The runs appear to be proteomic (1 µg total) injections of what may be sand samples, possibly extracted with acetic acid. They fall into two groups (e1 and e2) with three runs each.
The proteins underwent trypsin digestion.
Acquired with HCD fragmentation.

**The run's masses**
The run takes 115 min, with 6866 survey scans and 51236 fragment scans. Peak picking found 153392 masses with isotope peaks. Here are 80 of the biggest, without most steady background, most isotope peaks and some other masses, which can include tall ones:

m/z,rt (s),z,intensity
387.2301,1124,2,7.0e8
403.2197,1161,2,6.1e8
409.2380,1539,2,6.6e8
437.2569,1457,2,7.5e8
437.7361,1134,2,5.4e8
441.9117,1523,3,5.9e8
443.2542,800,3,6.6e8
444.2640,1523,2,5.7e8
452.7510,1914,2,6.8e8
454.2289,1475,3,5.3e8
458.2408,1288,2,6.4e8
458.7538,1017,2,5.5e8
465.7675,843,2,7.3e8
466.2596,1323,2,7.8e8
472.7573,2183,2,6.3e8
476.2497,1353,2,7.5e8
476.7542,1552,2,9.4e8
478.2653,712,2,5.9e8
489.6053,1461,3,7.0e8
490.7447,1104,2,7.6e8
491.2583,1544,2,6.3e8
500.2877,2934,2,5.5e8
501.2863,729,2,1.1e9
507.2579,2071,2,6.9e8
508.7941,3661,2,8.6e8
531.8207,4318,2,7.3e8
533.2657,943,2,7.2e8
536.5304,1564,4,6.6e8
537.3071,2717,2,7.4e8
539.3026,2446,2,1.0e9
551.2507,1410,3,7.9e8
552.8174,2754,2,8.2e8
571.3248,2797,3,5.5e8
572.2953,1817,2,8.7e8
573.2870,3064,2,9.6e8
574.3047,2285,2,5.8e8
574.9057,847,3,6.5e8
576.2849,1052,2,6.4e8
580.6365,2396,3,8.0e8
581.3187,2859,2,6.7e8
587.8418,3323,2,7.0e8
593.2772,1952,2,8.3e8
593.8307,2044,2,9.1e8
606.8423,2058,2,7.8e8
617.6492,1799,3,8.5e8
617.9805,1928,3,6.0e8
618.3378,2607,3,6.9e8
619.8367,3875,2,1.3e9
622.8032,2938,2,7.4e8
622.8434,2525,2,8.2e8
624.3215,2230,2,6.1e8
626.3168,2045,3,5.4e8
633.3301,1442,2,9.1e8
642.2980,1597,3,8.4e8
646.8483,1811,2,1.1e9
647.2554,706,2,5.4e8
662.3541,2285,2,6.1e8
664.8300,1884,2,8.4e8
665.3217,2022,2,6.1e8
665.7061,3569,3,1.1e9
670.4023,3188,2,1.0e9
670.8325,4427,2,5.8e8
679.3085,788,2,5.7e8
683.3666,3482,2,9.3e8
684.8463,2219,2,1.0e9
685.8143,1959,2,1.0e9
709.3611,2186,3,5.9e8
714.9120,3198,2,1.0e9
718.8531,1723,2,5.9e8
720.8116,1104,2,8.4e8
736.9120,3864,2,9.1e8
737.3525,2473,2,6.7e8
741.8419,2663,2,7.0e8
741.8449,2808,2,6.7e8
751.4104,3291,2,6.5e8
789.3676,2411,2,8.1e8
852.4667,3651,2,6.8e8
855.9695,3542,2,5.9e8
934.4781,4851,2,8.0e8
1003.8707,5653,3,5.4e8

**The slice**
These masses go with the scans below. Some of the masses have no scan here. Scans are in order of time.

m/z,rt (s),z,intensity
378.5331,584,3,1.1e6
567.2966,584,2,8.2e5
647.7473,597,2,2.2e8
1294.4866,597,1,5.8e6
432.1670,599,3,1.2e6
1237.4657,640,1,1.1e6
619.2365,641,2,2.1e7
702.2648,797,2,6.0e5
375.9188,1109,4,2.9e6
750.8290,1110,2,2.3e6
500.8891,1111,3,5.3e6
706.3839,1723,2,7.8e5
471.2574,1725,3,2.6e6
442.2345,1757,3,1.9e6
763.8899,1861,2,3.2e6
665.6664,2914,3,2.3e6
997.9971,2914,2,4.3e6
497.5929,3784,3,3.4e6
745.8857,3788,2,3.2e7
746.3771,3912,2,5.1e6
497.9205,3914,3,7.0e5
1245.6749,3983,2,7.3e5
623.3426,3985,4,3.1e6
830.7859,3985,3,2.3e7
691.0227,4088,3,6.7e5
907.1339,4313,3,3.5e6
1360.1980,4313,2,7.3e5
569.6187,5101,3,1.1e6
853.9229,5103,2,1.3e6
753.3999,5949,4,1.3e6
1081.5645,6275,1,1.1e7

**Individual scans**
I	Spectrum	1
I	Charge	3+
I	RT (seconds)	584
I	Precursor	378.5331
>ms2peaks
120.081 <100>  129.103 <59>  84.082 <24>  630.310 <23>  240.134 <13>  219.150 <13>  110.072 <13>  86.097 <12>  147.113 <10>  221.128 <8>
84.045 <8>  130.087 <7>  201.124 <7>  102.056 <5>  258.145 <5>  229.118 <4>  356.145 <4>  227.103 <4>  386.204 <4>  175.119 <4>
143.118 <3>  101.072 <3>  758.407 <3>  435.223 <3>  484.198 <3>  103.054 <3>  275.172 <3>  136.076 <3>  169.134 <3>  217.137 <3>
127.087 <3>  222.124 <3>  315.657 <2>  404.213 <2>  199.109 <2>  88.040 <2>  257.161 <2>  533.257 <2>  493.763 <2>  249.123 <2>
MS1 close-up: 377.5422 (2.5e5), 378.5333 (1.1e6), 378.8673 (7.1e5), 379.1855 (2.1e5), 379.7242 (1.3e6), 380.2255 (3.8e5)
First choice: FVEKPEEQK
Confidence in the match: 0.99
Peaks accounted for:
ion	m/z
immonium F	120.081
y1-H2O	129.103
immonium K-NH3	84.082
y5	630.310
a2	219.150
y1	147.113
immonium E-H2O	84.045
y1-NH3	130.087
internal-VE-CO	201.124
immonium E	102.056
y2-NH3	258.145
internal-VE	229.118
internal-PEE	356.145
internal-PE	227.103
y3-H2O	386.204
immonium Q	101.072
y6	758.407
y7-H2O(2+)	435.223
y2	275.172
y5(2+)	315.657
y3	404.213
internal-PE-CO	199.109
y2-H2O	257.161
y4	533.257
y8(2+)	493.763

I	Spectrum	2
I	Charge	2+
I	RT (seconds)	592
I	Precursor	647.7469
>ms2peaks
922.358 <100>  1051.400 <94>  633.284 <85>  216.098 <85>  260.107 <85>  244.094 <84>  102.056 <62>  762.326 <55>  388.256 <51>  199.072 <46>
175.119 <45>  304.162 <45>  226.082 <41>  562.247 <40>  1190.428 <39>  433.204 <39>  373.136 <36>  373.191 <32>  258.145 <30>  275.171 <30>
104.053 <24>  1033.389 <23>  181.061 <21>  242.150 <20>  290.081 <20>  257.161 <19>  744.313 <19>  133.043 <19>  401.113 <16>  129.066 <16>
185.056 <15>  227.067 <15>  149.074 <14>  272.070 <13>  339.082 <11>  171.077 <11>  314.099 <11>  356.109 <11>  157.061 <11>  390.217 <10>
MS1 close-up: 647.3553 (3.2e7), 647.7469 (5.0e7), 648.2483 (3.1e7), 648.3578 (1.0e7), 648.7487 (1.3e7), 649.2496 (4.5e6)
First choice: NEEC[Carbamidomethyl]EAEEER
Confidence in the match: 0.99
Peaks accounted for:
ion	m/z
y7	922.358
y8	1051.400
y5	633.284
a2	216.098
b2	244.094
immonium E	102.056
y6	762.326
y1	175.119
y2	304.162
b2-H2O	226.082
y4	562.247
y3	433.204
b3	373.136
y8-H2O	1033.389
internal-EC[Carbamidomethyl]	290.081
y6-H2O	744.313
immonium C(cam)	133.043
b2-NH3	227.067
internal-EC[Carbamidomethyl]-H2O	272.070
b3-NH3	356.109

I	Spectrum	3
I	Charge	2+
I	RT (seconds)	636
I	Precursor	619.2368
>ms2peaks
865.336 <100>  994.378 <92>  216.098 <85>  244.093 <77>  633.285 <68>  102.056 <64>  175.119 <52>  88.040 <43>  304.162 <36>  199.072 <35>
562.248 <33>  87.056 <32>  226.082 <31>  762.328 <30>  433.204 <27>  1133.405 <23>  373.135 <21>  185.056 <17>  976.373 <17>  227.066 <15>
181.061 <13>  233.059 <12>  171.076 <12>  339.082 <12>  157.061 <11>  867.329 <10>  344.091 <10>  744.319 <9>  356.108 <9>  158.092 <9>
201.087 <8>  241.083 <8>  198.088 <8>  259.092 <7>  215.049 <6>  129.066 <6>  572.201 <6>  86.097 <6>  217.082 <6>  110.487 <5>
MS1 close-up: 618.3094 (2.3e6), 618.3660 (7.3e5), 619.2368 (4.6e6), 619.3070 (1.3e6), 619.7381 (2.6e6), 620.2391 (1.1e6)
Compared with scan 2, the neutral mass is about 57.02 Da lighter. The peaks in common include that scan's b2, b3, y1, y2, y3, y4, y5 and y6. Moved by the same mass: scan 2's y7 to 865.336, y8 to 994.378.
First choice: NEECEAEEER
Confidence in the match: 0.99
Peaks accounted for:
ion	m/z
y7	865.336
y8	994.378
a2	216.098
b2	244.093
y5	633.285
immonium E	102.056
y1	175.119
y2	304.162
y4	562.248
a1	87.056
b2-H2O	226.082
y6	762.328
y3	433.204
b3	373.135
y8-H2O	976.373
b2-NH3	227.066
internal-EC	233.059
y6-H2O	744.319
b3-NH3	356.108
y1-NH3	158.092
internal-EA	201.087
internal-EE-H2O	241.083
internal-EE	259.092
internal-EC-H2O	215.049

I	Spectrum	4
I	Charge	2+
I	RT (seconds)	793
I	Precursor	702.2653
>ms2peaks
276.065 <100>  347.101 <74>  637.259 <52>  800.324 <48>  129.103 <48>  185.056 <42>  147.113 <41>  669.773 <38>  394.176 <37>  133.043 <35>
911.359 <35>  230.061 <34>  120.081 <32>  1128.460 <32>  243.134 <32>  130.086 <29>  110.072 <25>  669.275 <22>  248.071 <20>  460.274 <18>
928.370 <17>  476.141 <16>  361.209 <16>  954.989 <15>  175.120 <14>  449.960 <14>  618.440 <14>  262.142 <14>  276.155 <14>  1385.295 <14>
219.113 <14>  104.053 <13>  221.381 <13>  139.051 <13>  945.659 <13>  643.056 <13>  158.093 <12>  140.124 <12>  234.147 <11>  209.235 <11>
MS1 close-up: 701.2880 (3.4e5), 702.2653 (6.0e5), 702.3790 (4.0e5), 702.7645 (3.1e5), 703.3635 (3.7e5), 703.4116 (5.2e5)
First choice: C[Carbamidomethyl]DAEQYGADC[Carbamidomethyl]SK
Confidence in the match: 0.99
Peaks accounted for:
ion	m/z
b2	276.065
b3	347.101
y6	637.259
y7	800.324
y1-H2O	129.103
y1	147.113
y3	394.176
a1	133.043
y8-NH3	911.359
y10	1128.460
y1-NH3	130.086
a2	248.071
y8	928.370
b4	476.141
y2	234.147

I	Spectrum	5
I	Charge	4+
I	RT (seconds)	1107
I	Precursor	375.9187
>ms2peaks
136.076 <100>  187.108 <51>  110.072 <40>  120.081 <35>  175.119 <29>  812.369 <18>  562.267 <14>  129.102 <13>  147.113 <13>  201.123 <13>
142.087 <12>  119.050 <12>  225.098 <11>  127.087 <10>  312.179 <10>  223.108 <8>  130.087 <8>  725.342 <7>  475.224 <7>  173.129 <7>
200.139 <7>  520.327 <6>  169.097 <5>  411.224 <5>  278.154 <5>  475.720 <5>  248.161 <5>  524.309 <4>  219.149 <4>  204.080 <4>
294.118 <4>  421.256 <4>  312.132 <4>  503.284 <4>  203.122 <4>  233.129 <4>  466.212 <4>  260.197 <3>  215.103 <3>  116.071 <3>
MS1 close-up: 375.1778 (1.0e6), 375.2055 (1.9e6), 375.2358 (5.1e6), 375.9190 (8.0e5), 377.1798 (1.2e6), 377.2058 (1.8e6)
First choice: DVYSSHSYSYHR
Confidence in the match: 0.99
Peaks accounted for:
ion	m/z
immonium Y	136.076
a2	187.108
immonium H	110.072
y1	175.119
y6	812.369
y4	562.267
internal-SH	225.098
y2	312.179
y5	725.342
y7(2+)	475.224
internal-SSH-H2O	294.118
internal-SSH	312.132
y7-H2O(2+)	466.212
b2	215.103

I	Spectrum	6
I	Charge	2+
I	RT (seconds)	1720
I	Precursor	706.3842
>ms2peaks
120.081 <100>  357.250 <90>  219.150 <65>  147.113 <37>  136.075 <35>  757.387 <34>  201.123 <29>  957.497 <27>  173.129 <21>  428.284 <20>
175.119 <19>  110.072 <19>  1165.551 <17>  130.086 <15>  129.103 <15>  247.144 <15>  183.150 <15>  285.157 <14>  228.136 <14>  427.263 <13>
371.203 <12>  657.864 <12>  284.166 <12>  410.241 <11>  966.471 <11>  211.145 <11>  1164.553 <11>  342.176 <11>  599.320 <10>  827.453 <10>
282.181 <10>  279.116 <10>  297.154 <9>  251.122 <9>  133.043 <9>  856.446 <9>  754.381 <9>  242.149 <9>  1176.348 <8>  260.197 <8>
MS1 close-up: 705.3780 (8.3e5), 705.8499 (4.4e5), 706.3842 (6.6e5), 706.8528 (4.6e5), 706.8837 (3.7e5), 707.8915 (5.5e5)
First choice: LGNGLTVGTIDSHK
Confidence in the match: 0.99
Peaks accounted for:
ion	m/z
y1	147.113
y7	757.387
y9	957.497
immonium H	110.072
y1-NH3	130.086
y1-H2O	129.103
b3	285.157
y3	371.203
y2	284.166
b4	342.176
y5	599.320
y8	856.446

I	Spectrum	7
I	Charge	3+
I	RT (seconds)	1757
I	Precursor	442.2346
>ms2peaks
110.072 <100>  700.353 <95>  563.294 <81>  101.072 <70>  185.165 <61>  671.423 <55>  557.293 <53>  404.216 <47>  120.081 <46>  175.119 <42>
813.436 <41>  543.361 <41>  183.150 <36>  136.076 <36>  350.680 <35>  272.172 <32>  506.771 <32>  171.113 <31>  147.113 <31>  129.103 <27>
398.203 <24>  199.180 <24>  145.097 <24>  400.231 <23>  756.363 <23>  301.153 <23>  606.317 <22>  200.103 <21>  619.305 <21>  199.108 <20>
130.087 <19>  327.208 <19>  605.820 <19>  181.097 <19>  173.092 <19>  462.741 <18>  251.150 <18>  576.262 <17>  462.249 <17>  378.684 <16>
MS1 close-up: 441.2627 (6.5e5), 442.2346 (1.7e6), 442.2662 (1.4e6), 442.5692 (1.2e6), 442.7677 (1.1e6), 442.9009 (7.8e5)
First choice: LIDNLHDESLR
Confidence in the match: 0.90
Peaks accounted for:
ion	m/z
immonium H	110.072
y1	175.119
a2	199.180
y6	756.363
y5-H2O(2+)	301.153
y5	619.305
y6(2+)	378.684
Probable co-eluting peptide: LPTAQIHYQPR (3+, m/z 441.91): y2 272.172, y3 400.231, y4 563.294, y5 700.353, y6 813.436

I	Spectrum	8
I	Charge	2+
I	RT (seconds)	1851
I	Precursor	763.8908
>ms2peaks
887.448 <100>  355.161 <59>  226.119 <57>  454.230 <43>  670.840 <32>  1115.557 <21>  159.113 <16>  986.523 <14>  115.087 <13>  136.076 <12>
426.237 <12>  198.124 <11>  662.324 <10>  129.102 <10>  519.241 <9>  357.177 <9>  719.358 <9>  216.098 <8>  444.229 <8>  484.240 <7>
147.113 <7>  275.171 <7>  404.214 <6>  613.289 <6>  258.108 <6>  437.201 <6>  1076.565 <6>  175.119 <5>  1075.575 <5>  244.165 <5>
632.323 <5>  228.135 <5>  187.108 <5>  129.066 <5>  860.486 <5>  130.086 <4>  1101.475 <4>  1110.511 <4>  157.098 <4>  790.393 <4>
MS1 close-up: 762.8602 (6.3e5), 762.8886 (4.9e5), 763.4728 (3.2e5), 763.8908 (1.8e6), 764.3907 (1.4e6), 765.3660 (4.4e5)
First choice: SVPQEVPASLDEQK
Confidence in the match: 0.99
Peaks accounted for:
ion	m/z
y8	887.448
internal-PQE	355.161
internal-PQ	226.119
internal-VPQE	454.230
y12(2+)	670.840
y10	1115.557
a2	159.113
y9	986.523
internal-PQ-CO	198.124
y12-NH3(2+)	662.324
y1-H2O	129.102
y4	519.241
internal-QEV	357.177
y6	719.358
y8(2+)	444.229
internal-PASLD	484.240
y1	147.113
y2	275.171
y3	404.214
internal-QE	258.108
y5	632.323
b2	187.108
y1-NH3	130.086
y7	790.393

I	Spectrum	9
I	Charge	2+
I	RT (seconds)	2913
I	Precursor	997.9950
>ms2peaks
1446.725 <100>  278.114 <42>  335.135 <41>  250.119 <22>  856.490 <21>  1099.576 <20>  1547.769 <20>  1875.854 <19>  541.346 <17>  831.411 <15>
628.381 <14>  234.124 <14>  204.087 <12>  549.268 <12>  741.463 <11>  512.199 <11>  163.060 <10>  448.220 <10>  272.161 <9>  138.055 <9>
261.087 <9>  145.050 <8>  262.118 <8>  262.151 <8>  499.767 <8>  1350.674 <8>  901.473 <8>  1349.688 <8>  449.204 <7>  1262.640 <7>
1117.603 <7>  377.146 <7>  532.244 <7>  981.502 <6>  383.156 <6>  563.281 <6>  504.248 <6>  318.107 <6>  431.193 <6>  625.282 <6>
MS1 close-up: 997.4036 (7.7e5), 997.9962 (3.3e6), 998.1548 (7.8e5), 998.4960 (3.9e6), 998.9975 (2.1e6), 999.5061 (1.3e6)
First choice: NYGLTPSYTPPQLTAESR
Confidence in the match: 0.99
Peaks accounted for:
ion	m/z
y13	1446.725
b2	278.114
b3	335.135
a2	250.119
y10	1099.576
y14	1547.769
b5	549.268
b4	448.220
internal-GLT	272.161
b2-NH3	261.087
y2	262.151
y9(2+)	499.767
y8	901.473
internal-TPSY	449.204
y11	1262.640
b5-NH3	532.244
y9-NH3	981.502
y5	563.281
b3-NH3	318.107
b4-NH3	431.193

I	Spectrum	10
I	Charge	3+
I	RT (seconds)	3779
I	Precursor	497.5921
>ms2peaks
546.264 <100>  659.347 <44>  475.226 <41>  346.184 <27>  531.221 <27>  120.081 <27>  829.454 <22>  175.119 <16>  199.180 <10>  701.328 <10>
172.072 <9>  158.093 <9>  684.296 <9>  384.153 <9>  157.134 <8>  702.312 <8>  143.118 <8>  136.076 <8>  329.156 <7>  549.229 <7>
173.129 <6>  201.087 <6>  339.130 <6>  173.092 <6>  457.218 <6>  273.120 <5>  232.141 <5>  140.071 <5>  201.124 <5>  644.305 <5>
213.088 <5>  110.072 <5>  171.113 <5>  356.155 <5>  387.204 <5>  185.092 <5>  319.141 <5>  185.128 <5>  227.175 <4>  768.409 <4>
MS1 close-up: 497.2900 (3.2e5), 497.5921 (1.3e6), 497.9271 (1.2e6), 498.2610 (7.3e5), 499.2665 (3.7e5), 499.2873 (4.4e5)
First choice: ETGNFLGLLAENGR
Confidence in the match: 0.99
Peaks accounted for:
ion	m/z
y5	546.264
y6	659.347
y4	475.226
y3	346.184
b5-H2O	531.221
immonium F	120.081
y8	829.454
y1	175.119
internal-LL-CO	199.180
b7-H2O	701.328
internal-GN	172.072
y1-NH3	158.093
b4-H2O	384.153
internal-LA-CO	157.134
b7-NH3	702.312
internal-LG-CO	143.118
y3-NH3	329.156
b5	549.229
internal-AE	201.087
internal-AE-CO	173.092
y4-H2O	457.218
internal-TGN	273.120
y2	232.141
b6-H2O	644.305
b2-H2O	213.088
internal-LG	171.113
internal-GNF	319.141
internal-LA	185.128
internal-LL	227.175

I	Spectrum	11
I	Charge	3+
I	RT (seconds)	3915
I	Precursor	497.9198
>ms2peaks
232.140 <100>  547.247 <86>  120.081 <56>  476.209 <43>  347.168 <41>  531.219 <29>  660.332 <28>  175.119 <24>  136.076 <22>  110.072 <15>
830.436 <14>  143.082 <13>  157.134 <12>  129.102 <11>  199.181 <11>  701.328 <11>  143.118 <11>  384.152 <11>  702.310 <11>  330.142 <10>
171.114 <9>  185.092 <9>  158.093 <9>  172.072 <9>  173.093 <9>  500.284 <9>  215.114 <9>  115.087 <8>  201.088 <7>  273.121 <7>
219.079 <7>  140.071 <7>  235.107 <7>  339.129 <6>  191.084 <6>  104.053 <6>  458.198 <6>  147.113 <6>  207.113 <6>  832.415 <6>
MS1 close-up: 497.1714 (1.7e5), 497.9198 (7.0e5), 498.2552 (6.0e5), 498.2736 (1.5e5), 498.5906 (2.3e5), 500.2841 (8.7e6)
Against scan 10, the neutral mass is about 0.98 Da heavier. The peaks in common include that scan's y1 and y2. Moved by the same mass: that scan's y3 to 347.168, y4 to 476.209, y5 to 547.247, y6 to 660.332, y8 to 830.436.
First choice: ETGNFLGLLAEN[Deamidated]GR
Confidence in the match: 0.99
Peaks accounted for:
ion	m/z
y2	232.140
y5	547.247
immonium F	120.081
y4	476.209
y3	347.168
b5-H2O	531.219
y6	660.332
y1	175.119
y8	830.436
b7-H2O	701.328
internal-LG-CO	143.118
b4-H2O	384.152
b7-NH3	702.310
y3-NH3	330.142
internal-LG	171.114
y1-NH3	158.093
internal-GN	172.072
internal-AE-CO	173.093
y2-NH3	215.114
internal-AE	201.088
internal-TGN	273.121
y4-H2O	458.198
b8	832.415

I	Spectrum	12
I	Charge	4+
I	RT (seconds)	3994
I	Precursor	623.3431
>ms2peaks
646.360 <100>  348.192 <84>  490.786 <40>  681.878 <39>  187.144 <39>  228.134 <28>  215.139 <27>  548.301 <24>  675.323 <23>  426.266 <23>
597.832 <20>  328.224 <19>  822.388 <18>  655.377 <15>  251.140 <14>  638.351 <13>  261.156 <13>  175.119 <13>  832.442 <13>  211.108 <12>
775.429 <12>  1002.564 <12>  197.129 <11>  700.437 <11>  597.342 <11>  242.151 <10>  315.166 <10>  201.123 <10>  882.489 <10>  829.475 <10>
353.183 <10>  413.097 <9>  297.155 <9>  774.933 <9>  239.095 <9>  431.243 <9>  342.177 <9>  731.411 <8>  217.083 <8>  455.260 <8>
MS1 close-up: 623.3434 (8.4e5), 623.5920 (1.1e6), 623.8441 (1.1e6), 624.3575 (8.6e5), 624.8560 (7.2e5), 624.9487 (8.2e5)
First choice: TILVWDVDSVAPVDEGPIGRPVR
Confidence in the match: 0.99
Peaks accounted for:
ion	m/z
y12(2+)	646.360
y9(2+)	490.786
y13(2+)	681.878
a2	187.144
b2	215.139
y10(2+)	548.301
y8(2+)	426.266
y11(2+)	597.832
b3	328.224
y1	175.119
y16(2+)	832.442
y15(2+) isotope	775.429
b2-H2O	197.129
y15(2+)	774.933
y12(3+)	431.243
y14(2+)	731.411

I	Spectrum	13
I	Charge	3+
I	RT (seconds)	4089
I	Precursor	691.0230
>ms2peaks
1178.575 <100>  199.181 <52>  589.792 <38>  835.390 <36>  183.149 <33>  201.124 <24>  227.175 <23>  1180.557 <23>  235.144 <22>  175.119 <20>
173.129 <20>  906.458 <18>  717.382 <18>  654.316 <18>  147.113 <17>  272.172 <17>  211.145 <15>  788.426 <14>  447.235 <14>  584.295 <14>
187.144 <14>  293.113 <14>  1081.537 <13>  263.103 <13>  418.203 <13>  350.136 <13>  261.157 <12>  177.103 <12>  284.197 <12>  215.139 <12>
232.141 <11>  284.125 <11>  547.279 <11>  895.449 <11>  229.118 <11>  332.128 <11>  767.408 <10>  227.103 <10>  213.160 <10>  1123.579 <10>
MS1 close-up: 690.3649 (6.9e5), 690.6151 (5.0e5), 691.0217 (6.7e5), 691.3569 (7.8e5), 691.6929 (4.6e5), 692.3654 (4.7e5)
First choice: LIGFFDSIPGEQIMNHPR
Confidence in the match: 0.99
Peaks accounted for:
ion	m/z
y10	1178.575
a2	199.181
y10(2+)	589.792
internal-IP-CO	183.149
internal-SI	201.124
b2	227.175
y1	175.119
internal-SI-CO	173.129
y5	654.316
y2	272.172
internal-IP	211.145
internal-FD	263.103
internal-FDS	350.136
b3	284.197
internal-PGE	284.125
y7	895.449
internal-FDS-H2O	332.128
y6	767.408

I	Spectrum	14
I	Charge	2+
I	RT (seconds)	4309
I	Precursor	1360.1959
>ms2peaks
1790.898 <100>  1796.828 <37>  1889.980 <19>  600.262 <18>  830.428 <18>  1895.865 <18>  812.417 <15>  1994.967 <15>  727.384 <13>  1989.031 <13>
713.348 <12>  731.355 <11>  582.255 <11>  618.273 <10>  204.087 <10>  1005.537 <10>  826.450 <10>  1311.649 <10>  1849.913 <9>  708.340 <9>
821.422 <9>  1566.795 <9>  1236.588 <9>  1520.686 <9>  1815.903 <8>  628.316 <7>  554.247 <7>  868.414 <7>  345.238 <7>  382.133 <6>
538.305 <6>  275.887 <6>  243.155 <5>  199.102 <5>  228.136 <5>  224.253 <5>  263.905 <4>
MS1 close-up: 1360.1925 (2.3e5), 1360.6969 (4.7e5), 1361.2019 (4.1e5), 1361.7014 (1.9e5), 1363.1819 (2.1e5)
First choice: EGSGSSLIVVPQGSSLTDALLQSSVC[Carbamidomethyl]K
Confidence in the match: 0.90
Peaks accounted for:
ion	m/z
y17	1790.898
y18	1889.980
b7-H2O	600.262
b9	830.428
b9-H2O	812.417
y19	1989.031
b8-H2O	713.348
b8	731.355
b7	618.273
y9	1005.537
y6	708.340
y7	821.422

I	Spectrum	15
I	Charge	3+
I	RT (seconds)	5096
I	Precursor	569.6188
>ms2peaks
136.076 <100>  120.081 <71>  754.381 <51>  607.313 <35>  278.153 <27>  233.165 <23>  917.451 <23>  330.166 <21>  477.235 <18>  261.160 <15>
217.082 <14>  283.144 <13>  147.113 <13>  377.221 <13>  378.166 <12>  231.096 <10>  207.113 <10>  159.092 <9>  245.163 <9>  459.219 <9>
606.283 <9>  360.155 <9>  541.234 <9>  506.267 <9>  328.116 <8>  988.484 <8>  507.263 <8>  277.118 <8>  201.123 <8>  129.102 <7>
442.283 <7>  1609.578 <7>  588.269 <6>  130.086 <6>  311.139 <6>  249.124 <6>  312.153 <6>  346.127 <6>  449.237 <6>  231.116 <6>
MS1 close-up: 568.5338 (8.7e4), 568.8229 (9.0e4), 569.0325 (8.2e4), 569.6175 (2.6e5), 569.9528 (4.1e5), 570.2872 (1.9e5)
First choice: LFESELAYFTEVMK
Confidence in the match: 0.99
Peaks accounted for:
ion	m/z
immonium Y	136.076
immonium F	120.081
y6	754.381
y5	607.313
y2	278.153
a2	233.165
y7	917.451
internal-SEL	330.166
b4	477.235
b2	261.160
internal-ES	217.082
internal-YF-CO	283.144
y1	147.113
y3	377.221
internal-FTE	378.166
internal-TE	231.096
y7(2+)	459.219
b5	606.283
internal-FTE-H2O	360.155
y4	506.267
internal-ESE-H2O	328.116
y8	988.484
internal-FE	277.118
y1-H2O	129.102
b5-H2O	588.269
y1-NH3	130.086
internal-YF	311.139
internal-FT	249.124
internal-SEL-H2O	312.153
internal-ESE	346.127
a4	449.237
internal-VM	231.116

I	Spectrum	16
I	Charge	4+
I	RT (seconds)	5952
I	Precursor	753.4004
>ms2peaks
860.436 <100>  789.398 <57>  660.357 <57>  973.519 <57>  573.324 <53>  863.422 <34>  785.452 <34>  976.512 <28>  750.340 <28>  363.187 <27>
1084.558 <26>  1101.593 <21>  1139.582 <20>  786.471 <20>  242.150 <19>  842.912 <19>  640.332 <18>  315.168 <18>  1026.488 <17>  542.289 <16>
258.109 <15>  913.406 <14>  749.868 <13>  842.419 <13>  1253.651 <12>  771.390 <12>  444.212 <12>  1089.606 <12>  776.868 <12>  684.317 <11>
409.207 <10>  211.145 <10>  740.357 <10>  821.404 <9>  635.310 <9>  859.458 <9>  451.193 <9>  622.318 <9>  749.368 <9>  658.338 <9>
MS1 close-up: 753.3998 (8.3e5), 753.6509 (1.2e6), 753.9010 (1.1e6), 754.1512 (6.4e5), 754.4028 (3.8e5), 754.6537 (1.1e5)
First choice: unassigned

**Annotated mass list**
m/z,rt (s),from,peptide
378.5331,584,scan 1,FVEKPEEQK
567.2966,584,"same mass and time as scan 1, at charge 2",FVEKPEEQK
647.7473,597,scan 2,NEEC[Carbamidomethyl]EAEEER
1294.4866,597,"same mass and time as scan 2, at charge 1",NEEC[Carbamidomethyl]EAEEER
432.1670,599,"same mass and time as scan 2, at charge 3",NEEC[Carbamidomethyl]EAEEER
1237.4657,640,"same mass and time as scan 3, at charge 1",NEECEAEEER
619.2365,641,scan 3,NEECEAEEER
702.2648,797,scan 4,C[Carbamidomethyl]DAEQYGADC[Carbamidomethyl]SK
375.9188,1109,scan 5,DVYSSHSYSYHR
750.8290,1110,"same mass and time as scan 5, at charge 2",DVYSSHSYSYHR
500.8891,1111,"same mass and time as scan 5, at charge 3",DVYSSHSYSYHR
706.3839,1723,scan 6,LGNGLTVGTIDSHK
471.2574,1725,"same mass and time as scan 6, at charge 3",LGNGLTVGTIDSHK
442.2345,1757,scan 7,LIDNLHDESLR
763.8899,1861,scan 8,SVPQEVPASLDEQK
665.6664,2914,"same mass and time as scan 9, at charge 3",NYGLTPSYTPPQLTAESR
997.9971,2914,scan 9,NYGLTPSYTPPQLTAESR
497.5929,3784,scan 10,ETGNFLGLLAENGR
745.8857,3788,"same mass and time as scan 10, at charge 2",ETGNFLGLLAENGR
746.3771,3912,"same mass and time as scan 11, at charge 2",ETGNFLGLLAEN[Deamidated]GR
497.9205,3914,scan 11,ETGNFLGLLAEN[Deamidated]GR
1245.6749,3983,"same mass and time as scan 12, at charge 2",TILVWDVDSVAPVDEGPIGRPVR
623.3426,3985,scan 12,TILVWDVDSVAPVDEGPIGRPVR
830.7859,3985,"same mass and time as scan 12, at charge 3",TILVWDVDSVAPVDEGPIGRPVR
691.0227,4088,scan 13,LIGFFDSIPGEQIMNHPR
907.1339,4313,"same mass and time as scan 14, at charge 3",EGSGSSLIVVPQGSSLTDALLQSSVC[Carbamidomethyl]K
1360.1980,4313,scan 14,EGSGSSLIVVPQGSSLTDALLQSSVC[Carbamidomethyl]K
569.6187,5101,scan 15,LFESELAYFTEVMK
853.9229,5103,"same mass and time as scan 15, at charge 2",LFESELAYFTEVMK
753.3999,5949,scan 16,unknown
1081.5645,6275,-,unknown